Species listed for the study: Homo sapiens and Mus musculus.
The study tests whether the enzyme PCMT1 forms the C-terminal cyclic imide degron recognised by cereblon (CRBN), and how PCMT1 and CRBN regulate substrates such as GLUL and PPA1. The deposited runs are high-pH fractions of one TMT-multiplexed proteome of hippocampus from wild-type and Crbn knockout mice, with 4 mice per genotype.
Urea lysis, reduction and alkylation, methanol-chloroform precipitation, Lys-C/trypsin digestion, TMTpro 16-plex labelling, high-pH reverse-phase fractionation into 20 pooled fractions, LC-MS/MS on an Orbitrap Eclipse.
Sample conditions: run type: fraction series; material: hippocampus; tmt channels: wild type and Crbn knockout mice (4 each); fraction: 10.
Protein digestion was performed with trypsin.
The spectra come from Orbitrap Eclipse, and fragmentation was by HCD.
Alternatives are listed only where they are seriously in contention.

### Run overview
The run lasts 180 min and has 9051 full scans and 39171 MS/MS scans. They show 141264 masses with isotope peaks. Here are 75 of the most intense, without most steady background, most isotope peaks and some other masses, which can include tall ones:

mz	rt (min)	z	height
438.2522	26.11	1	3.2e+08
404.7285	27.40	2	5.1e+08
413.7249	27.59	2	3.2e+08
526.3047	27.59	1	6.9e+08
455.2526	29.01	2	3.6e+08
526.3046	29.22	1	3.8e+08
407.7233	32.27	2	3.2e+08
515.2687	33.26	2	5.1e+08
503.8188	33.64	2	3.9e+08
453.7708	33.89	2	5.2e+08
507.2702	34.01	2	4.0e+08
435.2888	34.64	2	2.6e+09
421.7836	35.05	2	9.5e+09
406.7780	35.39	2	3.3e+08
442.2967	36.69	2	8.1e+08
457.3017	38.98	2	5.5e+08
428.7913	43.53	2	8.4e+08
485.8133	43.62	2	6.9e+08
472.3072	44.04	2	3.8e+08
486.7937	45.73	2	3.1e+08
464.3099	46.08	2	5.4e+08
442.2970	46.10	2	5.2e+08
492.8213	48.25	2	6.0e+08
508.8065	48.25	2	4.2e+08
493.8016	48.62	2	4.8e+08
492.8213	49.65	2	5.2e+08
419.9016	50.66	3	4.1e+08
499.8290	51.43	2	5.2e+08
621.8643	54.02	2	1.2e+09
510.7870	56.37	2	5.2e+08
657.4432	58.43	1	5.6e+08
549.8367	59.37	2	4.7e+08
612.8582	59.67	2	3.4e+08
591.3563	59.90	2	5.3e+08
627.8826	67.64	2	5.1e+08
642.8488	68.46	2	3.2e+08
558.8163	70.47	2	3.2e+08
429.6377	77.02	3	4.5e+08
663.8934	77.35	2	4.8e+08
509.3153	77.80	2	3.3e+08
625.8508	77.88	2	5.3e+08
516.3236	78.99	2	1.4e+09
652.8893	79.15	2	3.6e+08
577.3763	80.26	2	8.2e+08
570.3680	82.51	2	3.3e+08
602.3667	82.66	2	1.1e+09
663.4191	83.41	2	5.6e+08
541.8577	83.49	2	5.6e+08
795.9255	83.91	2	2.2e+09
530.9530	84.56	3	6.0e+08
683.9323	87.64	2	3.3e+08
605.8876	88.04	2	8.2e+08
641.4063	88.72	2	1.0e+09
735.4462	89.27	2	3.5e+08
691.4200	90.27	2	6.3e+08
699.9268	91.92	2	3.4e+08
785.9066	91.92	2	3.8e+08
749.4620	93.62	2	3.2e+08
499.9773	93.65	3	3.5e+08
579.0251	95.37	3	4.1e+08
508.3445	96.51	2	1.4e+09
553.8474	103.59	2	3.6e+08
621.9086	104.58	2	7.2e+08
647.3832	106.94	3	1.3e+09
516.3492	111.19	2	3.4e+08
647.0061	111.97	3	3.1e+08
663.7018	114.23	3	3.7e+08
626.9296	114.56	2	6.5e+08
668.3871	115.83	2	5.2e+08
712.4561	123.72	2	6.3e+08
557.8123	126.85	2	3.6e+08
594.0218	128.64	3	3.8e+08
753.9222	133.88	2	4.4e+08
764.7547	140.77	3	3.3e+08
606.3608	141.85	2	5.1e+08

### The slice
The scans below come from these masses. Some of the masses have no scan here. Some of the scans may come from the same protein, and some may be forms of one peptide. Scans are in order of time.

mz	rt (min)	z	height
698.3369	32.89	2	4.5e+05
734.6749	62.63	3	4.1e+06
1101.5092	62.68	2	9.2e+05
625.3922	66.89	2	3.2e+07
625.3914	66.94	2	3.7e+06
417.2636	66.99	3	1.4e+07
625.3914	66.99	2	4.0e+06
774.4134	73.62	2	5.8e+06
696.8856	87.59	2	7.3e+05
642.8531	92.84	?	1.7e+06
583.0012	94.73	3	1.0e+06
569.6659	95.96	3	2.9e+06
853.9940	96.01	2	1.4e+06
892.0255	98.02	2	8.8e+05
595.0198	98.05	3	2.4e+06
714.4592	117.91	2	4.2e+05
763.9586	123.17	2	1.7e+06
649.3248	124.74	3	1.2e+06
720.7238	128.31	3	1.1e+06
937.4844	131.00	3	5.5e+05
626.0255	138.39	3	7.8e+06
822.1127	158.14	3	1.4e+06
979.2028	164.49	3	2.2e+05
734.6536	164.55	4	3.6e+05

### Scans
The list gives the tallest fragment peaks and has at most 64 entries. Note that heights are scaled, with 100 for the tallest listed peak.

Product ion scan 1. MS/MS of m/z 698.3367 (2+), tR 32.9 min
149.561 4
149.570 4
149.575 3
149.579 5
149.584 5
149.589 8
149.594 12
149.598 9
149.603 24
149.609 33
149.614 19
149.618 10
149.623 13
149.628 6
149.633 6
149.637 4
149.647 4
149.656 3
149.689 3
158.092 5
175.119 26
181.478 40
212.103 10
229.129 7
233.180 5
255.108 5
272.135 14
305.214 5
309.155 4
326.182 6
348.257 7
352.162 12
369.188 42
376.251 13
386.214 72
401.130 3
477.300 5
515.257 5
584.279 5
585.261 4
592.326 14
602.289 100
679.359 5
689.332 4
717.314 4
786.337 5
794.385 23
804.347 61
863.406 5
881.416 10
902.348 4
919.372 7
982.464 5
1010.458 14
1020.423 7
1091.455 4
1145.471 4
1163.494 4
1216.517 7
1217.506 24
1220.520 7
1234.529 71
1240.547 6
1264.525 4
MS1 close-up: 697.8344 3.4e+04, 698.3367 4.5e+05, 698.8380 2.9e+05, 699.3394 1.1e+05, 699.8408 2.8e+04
Interpreted peaks: 175.119 y1 +R, 386.214 y3 +PN, 515.257 y4 +E, 602.289 y5 +S, 717.314 y6 +D, 804.347 y7 +S, 919.372 y8 +D, 1020.423 y9 +T, 376.251 b1 +(+304.21)-A, 477.300 b2 +T, 592.326 b3 +D, 679.359 b4 +S, 794.385 b5 +D, 881.416 b6 +S, 1010.458 b7 +E, 158.092 y1-NH3, 272.135 y2-NH3, 369.188 y3-NH3, 584.279 y5-H2O, 585.261 y5-NH3, 786.337 y7-H2O, 902.348 y8-NH3, 863.406 b6-H2O, 348.257 a1, 982.464 a7, 689.332 prec-H2O 2+, 212.103 int. PN, 305.214 whole tag
Proposed peptide: (+304.21)-ATDSDSEPNR
Estimated confidence: 0.99

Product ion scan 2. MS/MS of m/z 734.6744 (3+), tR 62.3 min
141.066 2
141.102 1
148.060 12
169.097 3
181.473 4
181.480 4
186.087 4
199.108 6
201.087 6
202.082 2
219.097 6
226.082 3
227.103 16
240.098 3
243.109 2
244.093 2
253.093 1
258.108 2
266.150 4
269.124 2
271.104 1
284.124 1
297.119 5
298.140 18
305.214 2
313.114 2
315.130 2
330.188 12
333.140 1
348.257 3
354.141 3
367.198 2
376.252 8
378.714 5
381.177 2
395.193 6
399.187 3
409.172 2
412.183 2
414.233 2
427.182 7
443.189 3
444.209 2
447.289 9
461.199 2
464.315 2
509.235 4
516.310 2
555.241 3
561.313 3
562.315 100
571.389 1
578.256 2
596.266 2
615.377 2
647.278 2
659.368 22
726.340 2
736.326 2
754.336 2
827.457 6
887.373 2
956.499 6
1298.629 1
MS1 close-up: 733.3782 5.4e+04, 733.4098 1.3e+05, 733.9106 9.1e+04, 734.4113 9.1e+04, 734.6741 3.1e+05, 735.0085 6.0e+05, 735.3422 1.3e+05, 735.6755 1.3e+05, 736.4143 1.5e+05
Interpreted peaks: 148.060 y1 +E, 219.097 y2 +A, 333.140 y4 +GG, 461.199 y5 +Q, 887.373 y9, 376.252 b1 +(+304.21)-A, 447.289 b2 +A, 562.315 b3 +D, 659.368 b4 +P, 827.457 b6 +PA, 956.499 b7 +E, 201.087 y2-H2O, 258.108 y3-H2O, 315.130 y4-H2O, 443.189 y5-H2O, 1298.629 b11-NH3, 348.257 a1, 141.102 int. PA-CO, 169.097 int. PA, 186.087 int. QG, 199.108 int. PE-CO, 202.082 int. NS, 226.082 int. EN-H2O, 227.103 int. PE, 243.109 int. QGG, 244.093 int. EN, 266.150 int. PPA, 284.124 int. ADP, 298.140 int. PAE, 381.177 int. ADPP, 395.193 int. PPAE, 412.183 int. PAEN, 427.182 int. PEAE, 509.235 int. PPAEN, 555.241 int. PEAEQ, 596.266 int. PPAENS, 305.214 whole tag
Proposed peptide: (+304.21)-AADPPAENSSAPEAEQGGAE
Estimated confidence: 0.99

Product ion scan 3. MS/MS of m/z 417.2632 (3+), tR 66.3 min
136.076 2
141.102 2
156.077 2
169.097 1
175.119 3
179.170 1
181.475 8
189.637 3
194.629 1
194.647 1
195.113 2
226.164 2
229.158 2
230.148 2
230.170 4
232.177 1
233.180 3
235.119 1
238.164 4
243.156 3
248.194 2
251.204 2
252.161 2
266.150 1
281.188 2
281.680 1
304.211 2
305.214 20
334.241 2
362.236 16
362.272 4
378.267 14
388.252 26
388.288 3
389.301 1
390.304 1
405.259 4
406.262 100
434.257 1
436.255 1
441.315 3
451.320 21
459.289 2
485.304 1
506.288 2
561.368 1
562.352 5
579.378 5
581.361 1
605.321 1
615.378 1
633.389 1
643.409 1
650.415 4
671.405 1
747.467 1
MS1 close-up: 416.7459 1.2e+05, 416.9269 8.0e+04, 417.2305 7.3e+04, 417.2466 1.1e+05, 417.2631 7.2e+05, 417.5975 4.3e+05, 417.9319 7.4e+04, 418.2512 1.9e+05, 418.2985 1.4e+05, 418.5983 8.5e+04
Interpreted peaks: 451.320 y1 +K(+304.21), 226.164 y1 2+, 579.378 y3 +GA, 650.415 y4 +A, 747.467 y5 +P, 406.262 b1 +(+304.21)-T, 671.405 b4 +PPA, 561.368 y3-H2O, 562.352 y3-NH3, 281.680 y3-NH3 2+, 633.389 y4-NH3, 485.304 b2-H2O, 378.267 a1, 643.409 a4, 141.102 int. PA-CO, 169.097 int. PA, 195.113 int. PP, 266.150 int. PPA, 305.214 whole tag
Proposed peptide: (+304.21)-TPPAGAK(+304.21)
Estimated confidence: 0.99

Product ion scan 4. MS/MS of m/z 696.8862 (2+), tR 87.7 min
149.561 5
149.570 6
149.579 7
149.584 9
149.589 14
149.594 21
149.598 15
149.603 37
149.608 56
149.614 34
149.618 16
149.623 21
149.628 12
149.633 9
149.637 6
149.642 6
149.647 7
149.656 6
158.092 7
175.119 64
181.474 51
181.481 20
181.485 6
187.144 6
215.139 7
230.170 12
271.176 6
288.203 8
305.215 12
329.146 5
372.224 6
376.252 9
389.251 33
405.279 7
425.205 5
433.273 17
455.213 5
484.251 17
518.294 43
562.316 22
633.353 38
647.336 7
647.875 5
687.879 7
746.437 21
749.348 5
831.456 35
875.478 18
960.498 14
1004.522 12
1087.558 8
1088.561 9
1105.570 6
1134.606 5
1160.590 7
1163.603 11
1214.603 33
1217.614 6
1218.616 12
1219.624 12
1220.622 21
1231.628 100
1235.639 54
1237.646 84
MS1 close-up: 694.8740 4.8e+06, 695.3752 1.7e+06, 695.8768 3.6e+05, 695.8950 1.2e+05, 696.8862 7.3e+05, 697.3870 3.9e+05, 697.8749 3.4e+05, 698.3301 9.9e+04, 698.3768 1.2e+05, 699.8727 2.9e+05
Interpreted peaks: 175.119 y1 +R, 288.203 y2 +L, 389.251 y3 +T, 518.294 y4 +E, 647.336 y5 +E, 831.456 y7 +AL, 960.498 y8 +E, 433.273 b1 +(+304.21)-Q, 562.316 b2 +E, 633.353 b3 +A, 746.437 b4 +L, 875.478 b5 +E, 1004.522 b6 +E, 1105.570 b7 +T, 158.092 y1-NH3, 271.176 y2-NH3, 372.224 y3-NH3, 1087.558 b7-H2O, 405.279 a1, 687.879 prec-H2O 2+, 305.215 whole tag, 1088.561 b7-H2O iso1
Proposed peptide: (+304.21)-QEALEETLR
Estimated confidence: 0.99

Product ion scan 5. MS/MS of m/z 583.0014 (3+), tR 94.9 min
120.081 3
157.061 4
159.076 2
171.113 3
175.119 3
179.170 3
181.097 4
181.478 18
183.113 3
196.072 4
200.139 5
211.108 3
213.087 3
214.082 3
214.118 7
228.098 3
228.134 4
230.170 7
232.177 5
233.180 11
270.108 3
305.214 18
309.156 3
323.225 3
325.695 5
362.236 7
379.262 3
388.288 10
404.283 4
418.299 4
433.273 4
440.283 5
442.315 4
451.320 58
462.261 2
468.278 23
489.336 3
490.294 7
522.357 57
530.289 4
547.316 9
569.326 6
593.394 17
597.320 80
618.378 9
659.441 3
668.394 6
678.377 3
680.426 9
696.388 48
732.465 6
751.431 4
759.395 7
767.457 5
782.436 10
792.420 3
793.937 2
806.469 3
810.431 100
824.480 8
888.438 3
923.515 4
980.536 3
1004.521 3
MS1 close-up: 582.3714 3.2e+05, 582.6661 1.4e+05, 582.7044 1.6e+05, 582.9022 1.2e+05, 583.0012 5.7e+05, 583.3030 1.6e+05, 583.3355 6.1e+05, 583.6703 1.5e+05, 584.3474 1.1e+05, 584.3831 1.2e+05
Interpreted peaks: 451.320 y1 +K(+304.21), 522.357 y2 +A, 593.394 y3 +A, 680.426 y4 +S, 767.457 y5 +S, 824.480 y6 +G, 468.278 b1 +(+304.21)-Y, 597.320 b2 +E, 696.388 b3 +V, 810.431 b4 +N, 923.515 b5 +I, 980.536 b6 +G, 806.469 y6-H2O, 678.377 b3-H2O, 792.420 b4-H2O, 440.283 a1, 569.326 a2, 668.394 a3, 782.436 a4, 159.076 int. SA, 171.113 int. IG, 200.139 int. NI-CO, 214.118 int. VN, 228.134 int. NI, 305.214 whole tag
Proposed peptide: (+304.21)-YEVNIGSSAAK(+304.21)
Estimated confidence: 0.99

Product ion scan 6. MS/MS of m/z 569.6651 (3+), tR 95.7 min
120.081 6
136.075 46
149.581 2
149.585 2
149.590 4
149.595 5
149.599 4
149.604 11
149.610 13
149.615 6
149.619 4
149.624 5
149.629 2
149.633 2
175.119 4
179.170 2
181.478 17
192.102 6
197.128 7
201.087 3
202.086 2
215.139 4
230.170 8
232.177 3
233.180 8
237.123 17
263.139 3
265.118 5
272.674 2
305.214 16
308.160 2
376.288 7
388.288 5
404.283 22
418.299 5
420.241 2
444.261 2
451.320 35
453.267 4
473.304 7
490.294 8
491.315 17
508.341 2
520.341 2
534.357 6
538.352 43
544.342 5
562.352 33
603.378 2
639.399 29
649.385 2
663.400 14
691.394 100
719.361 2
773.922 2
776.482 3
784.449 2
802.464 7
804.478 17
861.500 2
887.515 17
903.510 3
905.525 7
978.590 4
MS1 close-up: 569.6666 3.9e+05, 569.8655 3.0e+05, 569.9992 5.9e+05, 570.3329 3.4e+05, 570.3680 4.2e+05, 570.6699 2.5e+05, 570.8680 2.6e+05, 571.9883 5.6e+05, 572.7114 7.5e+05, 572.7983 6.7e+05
Interpreted peaks: 451.320 y1 +K(+304.21), 538.352 y2 +S, 639.399 y3 +T, 802.464 y4 +Y, 903.510 y5 +T, 404.283 b1 +(+304.21)-V, 491.315 b2 +S, 562.352 b3 +A, 691.394 b4 +E, 804.478 b5 +I, 905.525 b6 +T, 520.341 y2-H2O, 784.449 y4-H2O, 473.304 b2-H2O, 544.342 b3-H2O, 887.515 b6-H2O, 376.288 a1, 534.357 a3, 663.400 a4, 776.482 a5, 197.128 int. IT-H2O, 201.087 int. AE, 215.139 int. IT, 237.123 int. TY-CO, 265.118 int. TY, 136.075 Imm-Y, 305.214 whole tag
Proposed peptide: (+304.21)-VSAEITYTSK(+304.21)
Estimated confidence: 0.99

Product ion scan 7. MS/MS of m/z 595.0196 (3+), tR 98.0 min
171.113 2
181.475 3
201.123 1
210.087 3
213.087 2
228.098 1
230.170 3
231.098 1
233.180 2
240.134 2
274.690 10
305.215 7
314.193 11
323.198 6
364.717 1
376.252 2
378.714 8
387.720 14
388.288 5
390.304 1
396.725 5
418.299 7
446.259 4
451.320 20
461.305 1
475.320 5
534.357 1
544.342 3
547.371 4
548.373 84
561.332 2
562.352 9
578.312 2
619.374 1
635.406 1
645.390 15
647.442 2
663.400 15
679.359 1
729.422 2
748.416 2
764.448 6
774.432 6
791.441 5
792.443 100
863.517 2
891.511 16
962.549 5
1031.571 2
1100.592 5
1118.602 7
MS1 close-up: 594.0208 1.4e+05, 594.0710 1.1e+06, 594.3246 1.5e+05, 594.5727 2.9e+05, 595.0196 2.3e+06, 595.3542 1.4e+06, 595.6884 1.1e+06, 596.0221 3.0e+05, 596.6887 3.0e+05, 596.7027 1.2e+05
Interpreted peaks: 451.320 y1 +K(+304.21), 548.373 y2 +P, 274.690 y2 2+, 647.442 y3 +V, 418.299 b1 +(+304.21)-L, 475.320 b2 +G, 562.352 b3 +S, 663.400 b4 +T, 792.443 b5 +E, 891.511 b6 +V, 962.549 b7 +A, 544.342 b3-H2O, 645.390 b4-H2O, 774.432 b5-H2O, 1031.571 b8-H2O, 1118.602 b9-H2O, 390.304 a1, 534.357 a3, 635.406 a4, 764.448 a5, 863.517 a6, 171.113 int. VA, 213.087 int. TE-H2O, 231.098 int. TE, 305.215 whole tag
Proposed peptide: (+304.21)-LGSTEVASSVPK(+304.21)
Estimated confidence: 0.99

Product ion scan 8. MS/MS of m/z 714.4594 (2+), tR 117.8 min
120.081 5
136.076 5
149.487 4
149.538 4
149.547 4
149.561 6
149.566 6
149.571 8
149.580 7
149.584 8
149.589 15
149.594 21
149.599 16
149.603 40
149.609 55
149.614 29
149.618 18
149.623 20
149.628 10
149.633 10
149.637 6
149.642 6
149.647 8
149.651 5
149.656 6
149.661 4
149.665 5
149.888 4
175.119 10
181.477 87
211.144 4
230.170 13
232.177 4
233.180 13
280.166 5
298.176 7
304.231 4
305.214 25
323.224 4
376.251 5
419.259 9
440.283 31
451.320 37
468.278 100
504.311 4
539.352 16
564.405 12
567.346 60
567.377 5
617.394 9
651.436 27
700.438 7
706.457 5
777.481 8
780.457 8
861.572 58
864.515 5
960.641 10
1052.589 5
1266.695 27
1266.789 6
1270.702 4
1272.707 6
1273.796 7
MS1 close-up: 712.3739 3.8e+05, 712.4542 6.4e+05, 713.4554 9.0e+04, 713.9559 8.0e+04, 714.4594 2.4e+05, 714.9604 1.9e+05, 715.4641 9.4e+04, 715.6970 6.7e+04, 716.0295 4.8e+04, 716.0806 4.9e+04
Interpreted peaks: 451.320 y1 +K(+304.21), 564.405 y2 +L, 651.436 y3 +S, 861.572 y5 +PL, 960.641 y6 +V, 468.278 b1 +(+304.21)-Y, 567.346 b2 +V, 777.481 b4 +PL, 864.515 b5 +S, 440.283 a1, 539.352 a2, 280.166 int. PLS-H2O, 298.176 int. PLS, 136.076 Imm-Y, 305.214 whole tag
Proposed peptide: (+304.21)-YVPLSLK(+304.21)
Estimated confidence: 0.95

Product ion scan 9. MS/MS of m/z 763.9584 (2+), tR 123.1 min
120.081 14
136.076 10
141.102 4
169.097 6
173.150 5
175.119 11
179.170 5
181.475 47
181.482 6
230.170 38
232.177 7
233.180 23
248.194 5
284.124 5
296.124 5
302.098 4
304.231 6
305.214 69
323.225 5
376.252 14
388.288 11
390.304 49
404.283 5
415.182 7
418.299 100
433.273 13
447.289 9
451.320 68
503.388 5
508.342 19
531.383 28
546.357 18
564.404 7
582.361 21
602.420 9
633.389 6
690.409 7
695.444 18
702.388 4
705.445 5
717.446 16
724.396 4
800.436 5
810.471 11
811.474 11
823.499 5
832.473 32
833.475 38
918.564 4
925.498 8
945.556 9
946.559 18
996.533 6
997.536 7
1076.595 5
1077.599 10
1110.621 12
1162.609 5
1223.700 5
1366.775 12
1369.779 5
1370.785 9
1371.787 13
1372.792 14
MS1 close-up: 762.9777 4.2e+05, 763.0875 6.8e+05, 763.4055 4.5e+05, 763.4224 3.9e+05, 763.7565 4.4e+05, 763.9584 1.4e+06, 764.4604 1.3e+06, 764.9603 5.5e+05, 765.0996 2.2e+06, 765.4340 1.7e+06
Interpreted peaks: 451.320 y1 +K(+304.21), 582.361 y2 +M, 695.444 y3 +L, 810.471 y4 +D, 925.498 y5 +D, 996.533 y6 +A, 418.299 b1 +(+304.21)-I, 531.383 b2 +I, 602.420 b3 +A, 717.446 b4 +D, 832.473 b5 +D, 945.556 b6 +L, 1076.595 b7 +M, 390.304 a1, 503.388 a2, 302.098 int. ADD, 415.182 int. IADD, 305.214 whole tag, 811.474 y4 iso1, 997.536 y6 iso1
Proposed peptide: (+304.21)-IIADDLMK(+304.21)
Estimated confidence: 0.99

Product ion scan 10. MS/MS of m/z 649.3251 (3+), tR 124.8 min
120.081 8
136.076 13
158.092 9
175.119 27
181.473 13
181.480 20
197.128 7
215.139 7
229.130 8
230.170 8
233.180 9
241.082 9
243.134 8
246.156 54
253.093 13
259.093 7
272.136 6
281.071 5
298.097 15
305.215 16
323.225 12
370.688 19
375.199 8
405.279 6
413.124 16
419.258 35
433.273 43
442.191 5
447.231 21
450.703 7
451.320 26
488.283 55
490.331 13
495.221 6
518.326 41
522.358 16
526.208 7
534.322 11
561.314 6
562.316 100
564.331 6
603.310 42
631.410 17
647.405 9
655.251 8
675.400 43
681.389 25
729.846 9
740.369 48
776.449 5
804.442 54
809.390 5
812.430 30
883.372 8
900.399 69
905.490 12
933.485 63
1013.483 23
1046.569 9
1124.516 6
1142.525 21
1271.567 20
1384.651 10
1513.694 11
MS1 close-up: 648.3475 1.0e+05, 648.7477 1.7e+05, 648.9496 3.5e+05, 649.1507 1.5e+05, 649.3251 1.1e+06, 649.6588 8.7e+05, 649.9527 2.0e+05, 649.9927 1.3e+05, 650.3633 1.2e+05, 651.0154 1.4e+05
Interpreted peaks: 175.119 y1 +R, 246.156 y2 +A, 375.199 y3 +E, 488.283 y4 +L, 603.310 y5 +D, 740.369 y6 +H, 370.688 y6 2+, 900.399 y7 +C(+57.02), 450.703 y7 2+, 1013.483 y8 +I, 1142.525 y9 +E, 1271.567 y10 +E, 1384.651 y11 +L, 1513.694 y12 +E, 433.273 b1 +(+304.21)-Q, 562.316 b2 +E, 675.400 b3 +L, 804.442 b4 +E, 933.485 b5 +E, 1046.569 b6 +I, 729.846 b9 2+ +C(+57.02)HD, 158.092 y1-NH3, 229.130 y2-NH3, 883.372 y7-NH3, 442.191 y7-NH3 2+, 1124.516 y9-H2O, 405.279 a1, 534.322 a2, 647.405 a3, 776.449 a4, 905.490 a5, 215.139 int. EL-CO, 241.082 int. EE-H2O, 243.134 int. EL, 253.093 int. HD, 259.093 int. EE, 298.097 int. C(+57.02)H, 413.124 int. C(+57.02)HD, 495.221 int. HDLE, 526.208 int. IC(+57.02)HD, 305.215 whole tag
Proposed peptide: (+304.21)-QELEEIC(+57.02)HDLEAR
Estimated confidence: 0.99

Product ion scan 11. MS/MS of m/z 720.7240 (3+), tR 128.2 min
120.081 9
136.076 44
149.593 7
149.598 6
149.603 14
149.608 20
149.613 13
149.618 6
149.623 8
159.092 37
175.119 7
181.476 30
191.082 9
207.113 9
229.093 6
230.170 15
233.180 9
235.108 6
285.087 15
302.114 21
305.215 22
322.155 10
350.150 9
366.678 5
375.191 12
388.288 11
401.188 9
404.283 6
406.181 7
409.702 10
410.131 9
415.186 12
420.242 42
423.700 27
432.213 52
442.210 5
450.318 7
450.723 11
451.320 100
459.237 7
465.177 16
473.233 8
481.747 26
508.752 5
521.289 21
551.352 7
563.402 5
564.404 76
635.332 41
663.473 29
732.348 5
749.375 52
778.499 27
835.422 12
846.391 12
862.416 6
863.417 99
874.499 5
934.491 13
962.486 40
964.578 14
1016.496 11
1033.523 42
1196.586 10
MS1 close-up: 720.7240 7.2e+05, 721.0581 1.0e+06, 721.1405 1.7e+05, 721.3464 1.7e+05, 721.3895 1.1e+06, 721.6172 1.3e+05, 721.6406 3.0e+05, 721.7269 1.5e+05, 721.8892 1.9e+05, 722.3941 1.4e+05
Interpreted peaks: 451.320 y1 +K(+304.21), 564.404 y2 +L, 663.473 y3 +V, 778.499 y4 +D, 964.578 y5 +W, 420.242 b1 +(+304.21)-D, 521.289 b2 +T, 635.332 b3 +N, 749.375 b4 +N, 863.417 b5 +N, 962.486 b6 +V, 1033.523 b7 +A, 1196.586 b8 +Y, 732.348 b4-NH3, 846.391 b5-NH3, 1016.496 b7-NH3, 835.422 a5, 934.491 a6, 207.113 int. AY-CO, 229.093 int. NN, 235.108 int. AY, 302.114 int. WD, 322.155 int. YW-CO, 350.150 int. YW, 465.177 int. YWD, 136.076 Imm-Y, 159.092 Imm-W, 305.215 whole tag
Proposed peptide: (+304.21)-DTNNNVAYWDVLK(+304.21)
Estimated confidence: 0.99

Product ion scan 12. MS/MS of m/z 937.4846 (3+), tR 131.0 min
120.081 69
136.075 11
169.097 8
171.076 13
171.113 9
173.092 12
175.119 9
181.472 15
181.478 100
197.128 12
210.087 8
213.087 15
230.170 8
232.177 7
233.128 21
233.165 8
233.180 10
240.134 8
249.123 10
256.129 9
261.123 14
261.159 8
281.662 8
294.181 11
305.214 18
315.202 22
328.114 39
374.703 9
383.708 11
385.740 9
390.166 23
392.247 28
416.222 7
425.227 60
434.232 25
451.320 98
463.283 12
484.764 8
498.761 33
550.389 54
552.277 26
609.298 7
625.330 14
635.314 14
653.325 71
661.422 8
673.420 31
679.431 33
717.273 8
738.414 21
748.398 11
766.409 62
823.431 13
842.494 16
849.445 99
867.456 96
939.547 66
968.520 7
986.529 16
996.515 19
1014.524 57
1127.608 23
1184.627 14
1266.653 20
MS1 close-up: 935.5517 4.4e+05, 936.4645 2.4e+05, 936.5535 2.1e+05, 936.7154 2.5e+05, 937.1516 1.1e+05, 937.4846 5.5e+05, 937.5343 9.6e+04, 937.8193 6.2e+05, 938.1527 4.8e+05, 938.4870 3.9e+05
Interpreted peaks: 451.320 y1 +K(+304.21), 550.389 y2 +V, 679.431 y3 +E, 842.494 y4 +Y, 939.547 y5 +P, 1266.653 y8 +PDD, 392.247 b1 +(+304.21)-S, 552.277 b2 +C(+57.02), 653.325 b3 +T, 766.409 b4 +L, 867.456 b5 +T, 1014.524 b6 +F, 1127.608 b7 +L, 1184.627 b8 +G, 661.422 y3-H2O, 635.314 b3-H2O, 748.398 b4-H2O, 849.445 b5-H2O, 996.515 b6-H2O, 625.330 a3, 738.414 a4, 986.529 a6, 171.113 int. LG, 173.092 int. TA, 213.087 int. PD, 233.128 int. PY-CO, 233.165 int. FL-CO, 249.123 int. TF, 261.123 int. PY, 261.159 int. FL, 328.114 int. PDD, 390.166 int. PYE, 717.273 int. PDDPYE, 120.081 Imm-F, 136.075 Imm-Y, 305.214 whole tag
Proposed peptide: (+304.21)-SC(+57.02)TLTFLGSTATPDDPYEVK(+304.21)
Estimated confidence: 0.99

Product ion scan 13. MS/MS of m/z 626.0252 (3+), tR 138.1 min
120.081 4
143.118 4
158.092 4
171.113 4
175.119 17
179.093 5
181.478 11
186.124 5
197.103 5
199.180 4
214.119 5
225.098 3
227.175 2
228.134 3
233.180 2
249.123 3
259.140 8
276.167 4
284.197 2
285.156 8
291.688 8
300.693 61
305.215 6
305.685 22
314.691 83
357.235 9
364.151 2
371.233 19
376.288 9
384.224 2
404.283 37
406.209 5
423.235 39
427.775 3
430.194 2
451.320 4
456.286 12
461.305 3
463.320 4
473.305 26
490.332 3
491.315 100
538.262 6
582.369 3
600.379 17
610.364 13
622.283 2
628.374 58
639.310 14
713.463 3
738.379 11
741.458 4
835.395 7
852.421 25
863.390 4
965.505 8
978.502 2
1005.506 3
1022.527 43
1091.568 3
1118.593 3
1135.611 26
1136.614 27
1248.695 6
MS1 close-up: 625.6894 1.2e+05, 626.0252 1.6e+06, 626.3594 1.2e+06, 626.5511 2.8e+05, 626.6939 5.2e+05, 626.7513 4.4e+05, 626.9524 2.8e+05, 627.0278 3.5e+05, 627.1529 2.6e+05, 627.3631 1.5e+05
Interpreted peaks: 175.119 y1 +R, 276.167 y2 +T, 423.235 y3 +F, 538.262 y4 +D, 639.310 y5 +T, 738.379 y6 +V, 852.421 y7 +N, 965.505 y8 +I, 1022.527 y9 +G, 1135.611 y10 +L, 1248.695 y11 +L, 404.283 b1 +(+304.21)-V, 491.315 b2 +S, 628.374 b3 +H, 314.691 b3 2+, 741.458 b4 +L, 371.233 b4 2+, 427.775 b5 2+ +L, 456.286 b6 2+ +G, 158.092 y1-NH3, 259.140 y2-NH3, 406.209 y3-NH3, 622.283 y5-NH3, 835.395 y7-NH3, 1005.506 y9-NH3, 1118.593 y10-NH3, 473.305 b2-H2O, 610.364 b3-H2O, 305.685 b3-H2O 2+, 376.288 a1, 463.320 a2, 600.379 a3, 713.463 a4, 143.118 int. LG-CO, 171.113 int. LG, 186.124 int. NV-CO, 197.103 int. SH-CO, 199.180 int. LL-CO, 214.119 int. NV, 225.098 int. SH, 227.175 int. LL, 228.134 int. IN, 249.123 int. FT, 284.197 int. LLG, 285.156 int. GIN, 364.151 int. TDF, 384.224 int. GINV, 430.194 int. NVTD, 120.081 Imm-F, 305.215 whole tag, 1136.614 y10 iso1
Proposed peptide: (+304.21)-VSHLLGINVTDFTR
Estimated confidence: 0.99

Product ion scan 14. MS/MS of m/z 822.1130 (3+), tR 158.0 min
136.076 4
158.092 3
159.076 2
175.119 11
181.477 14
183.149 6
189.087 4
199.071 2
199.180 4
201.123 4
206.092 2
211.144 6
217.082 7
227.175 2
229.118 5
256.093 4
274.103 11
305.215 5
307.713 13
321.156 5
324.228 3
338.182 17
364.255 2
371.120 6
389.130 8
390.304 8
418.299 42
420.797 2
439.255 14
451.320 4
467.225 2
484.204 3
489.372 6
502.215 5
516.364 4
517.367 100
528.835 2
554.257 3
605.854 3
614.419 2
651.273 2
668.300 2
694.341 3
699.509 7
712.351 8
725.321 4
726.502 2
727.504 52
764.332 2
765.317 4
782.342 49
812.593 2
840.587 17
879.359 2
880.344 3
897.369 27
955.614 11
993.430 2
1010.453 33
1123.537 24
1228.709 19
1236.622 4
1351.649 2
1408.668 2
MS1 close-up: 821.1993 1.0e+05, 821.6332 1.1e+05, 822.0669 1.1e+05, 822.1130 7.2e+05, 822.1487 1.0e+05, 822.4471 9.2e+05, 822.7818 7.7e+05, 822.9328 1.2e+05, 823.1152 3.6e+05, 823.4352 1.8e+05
Interpreted peaks: 175.119 y1 +R, 338.182 y2 +Y, 467.225 y3 +E, 554.257 y4 +S, 668.300 y5 +N, 725.321 y6 +G, 782.342 y7 +G, 897.369 y8 +D, 1010.453 y9 +I, 1123.537 y10 +I, 1236.622 y11 +I, 1351.649 y12 +D, 1408.668 y13 +G, 418.299 b1 +(+304.21)-L, 517.367 b2 +V, 614.419 b3 +P, 727.504 b4 +L, 840.587 b5 +L, 955.614 b6 +D, 1228.709 b9 +TGD, 158.092 y1-NH3, 321.156 y2-NH3, 651.273 y5-NH3, 764.332 y7-H2O, 765.317 y7-NH3, 879.359 y8-H2O, 880.344 y8-NH3, 993.430 y9-NH3, 390.304 a1, 489.372 a2, 699.509 a4, 812.593 a5, 159.076 int. TG, 183.149 int. PL-CO, 189.087 int. DT-CO, 199.071 int. DT-H2O, 199.180 int. LL-CO, 201.123 int. LD-CO, 211.144 int. PL, 217.082 int. DT, 227.175 int. LL, 229.118 int. LD, 256.093 int. DTG-H2O, 274.103 int. DTG, 324.228 int. PLL, 389.130 int. DTGD, 439.255 int. PLLD, 136.076 Imm-Y, 305.215 whole tag
Proposed peptide: (+304.21)-LVPLLDTGDIIIDGGNSEYR
Estimated confidence: 0.99

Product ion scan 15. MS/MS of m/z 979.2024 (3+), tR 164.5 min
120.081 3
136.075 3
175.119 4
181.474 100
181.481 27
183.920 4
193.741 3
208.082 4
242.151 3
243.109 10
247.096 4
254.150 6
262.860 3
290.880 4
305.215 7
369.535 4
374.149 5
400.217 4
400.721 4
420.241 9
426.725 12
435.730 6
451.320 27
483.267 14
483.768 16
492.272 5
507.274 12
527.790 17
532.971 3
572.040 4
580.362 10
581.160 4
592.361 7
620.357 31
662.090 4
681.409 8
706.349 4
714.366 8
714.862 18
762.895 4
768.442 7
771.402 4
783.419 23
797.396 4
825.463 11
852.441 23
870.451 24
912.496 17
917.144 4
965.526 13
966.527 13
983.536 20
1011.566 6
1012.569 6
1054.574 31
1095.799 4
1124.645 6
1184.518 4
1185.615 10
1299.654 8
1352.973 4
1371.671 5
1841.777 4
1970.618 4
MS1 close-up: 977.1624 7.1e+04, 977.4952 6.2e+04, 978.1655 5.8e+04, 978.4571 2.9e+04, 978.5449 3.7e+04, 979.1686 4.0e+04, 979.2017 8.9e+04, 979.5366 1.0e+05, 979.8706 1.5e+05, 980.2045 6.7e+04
Interpreted peaks: 451.320 y1 +K(+304.21), 580.362 y2 +E, 681.409 y3 +T, 768.442 y4 +S, 825.463 y5 +G, 912.496 y6 +S, 1011.566 y7 +V, 1124.645 y8 +I, 420.241 b1 +(+304.21)-D, 507.274 b2 +S, 620.357 b3 +I, 783.419 b4 +Y, 870.451 b5 +S, 983.536 b6 +L, 1054.574 b7 +A, 1185.615 b8 +M, 1299.654 b9 +N, 852.441 b5-H2O, 965.526 b6-H2O, 592.361 a3, 242.151 int. QL, 243.109 int. NQ, 374.149 int. MNQ, 400.217 int. QLGT, 136.075 Imm-Y, 305.215 whole tag, 966.527 b6-H2O iso1, 1012.569 y7 iso1
Proposed peptide: (+304.21)-DSIYSLAMNQLGTIIVSGSTEK(+304.21)
Estimated confidence: 0.99

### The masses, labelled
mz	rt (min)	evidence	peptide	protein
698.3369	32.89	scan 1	(+304.21)-ATDSDSEPNR	Fat1
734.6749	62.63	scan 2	(+304.21)-AADPPAENSSAPEAEQGGAE	Ybx1
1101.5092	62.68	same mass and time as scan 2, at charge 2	(+304.21)-AADPPAENSSAPEAEQGGAE	Ybx1
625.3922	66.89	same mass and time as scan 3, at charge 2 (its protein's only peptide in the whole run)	(+304.21)-TPPAGAK(+304.21)	ECPAS (rests on one peptide)
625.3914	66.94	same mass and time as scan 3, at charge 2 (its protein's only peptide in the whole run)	(+304.21)-TPPAGAK(+304.21)	ECPAS (rests on one peptide)
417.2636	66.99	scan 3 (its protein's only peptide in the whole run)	(+304.21)-TPPAGAK(+304.21)	ECPAS (rests on one peptide)
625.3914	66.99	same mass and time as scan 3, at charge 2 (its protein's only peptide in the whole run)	(+304.21)-TPPAGAK(+304.21)	ECPAS (rests on one peptide)
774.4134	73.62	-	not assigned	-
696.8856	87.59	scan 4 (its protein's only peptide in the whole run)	(+304.21)-QEALEETLR	Frmd4a (rests on one peptide)
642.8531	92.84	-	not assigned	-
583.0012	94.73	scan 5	(+304.21)-YEVNIGSSAAK(+304.21)	Fat1
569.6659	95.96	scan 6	(+304.21)-VSAEITYTSK(+304.21)	Acot7 (or a close relative)
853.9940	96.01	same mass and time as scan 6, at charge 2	(+304.21)-VSAEITYTSK(+304.21)	Acot7 (or a close relative)
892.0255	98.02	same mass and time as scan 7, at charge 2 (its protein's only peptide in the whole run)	(+304.21)-LGSTEVASSVPK(+304.21)	Ythdf2 (rests on one peptide)
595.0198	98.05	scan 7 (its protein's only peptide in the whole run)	(+304.21)-LGSTEVASSVPK(+304.21)	Ythdf2 (rests on one peptide)
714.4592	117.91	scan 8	(+304.21)-YVPLSLK(+304.21)	Acot7
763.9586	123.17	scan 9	(+304.21)-IIADDLMK(+304.21)	Adcy9
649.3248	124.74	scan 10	(+304.21)-QELEEIC(+57.02)HDLEAR	Myh9
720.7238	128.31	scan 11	(+304.21)-DTNNNVAYWDVLK(+304.21)	Wdr48
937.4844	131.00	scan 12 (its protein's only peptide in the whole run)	(+304.21)-SC(+57.02)TLTFLGSTATPDDPYEVK(+304.21)	Acy3 (rests on one peptide)
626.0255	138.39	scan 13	(+304.21)-VSHLLGINVTDFTR	Myh9
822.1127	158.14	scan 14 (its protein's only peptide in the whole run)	(+304.21)-LVPLLDTGDIIIDGGNSEYR	Pgd (rests on one peptide)
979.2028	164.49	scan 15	(+304.21)-DSIYSLAMNQLGTIIVSGSTEK(+304.21)	Wdr48
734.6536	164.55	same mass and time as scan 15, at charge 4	(+304.21)-DSIYSLAMNQLGTIIVSGSTEK(+304.21)	Wdr48

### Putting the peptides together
- Scans 1 and 5: 2 peptides of FAT atypical cadherin 1 (Fat1, A0A1L1SQU7). These scans cover residues 2332-2341 and 2626-2636 of its 4645 residues.
- Scans 6 and 8: 2 peptides of Cytosolic acyl coenzyme A thioester hydrolase (Acot7, Q91V12). These scans cover residues 125-134 and 163-169 of its 381 residues. 1 of the peptides could also come from a close relative.
- Scans 10 and 13: 2 peptides of Myosin-9 (Myh9, Q8VDD5). These scans cover residues 374-387 and 911-923 of its 1960 residues.
- Scans 11 and 15: 2 peptides of WD repeat-containing protein 48 (Wdr48, Q8BH57). These scans cover residues 169-190 and 379-391 of its 676 residues.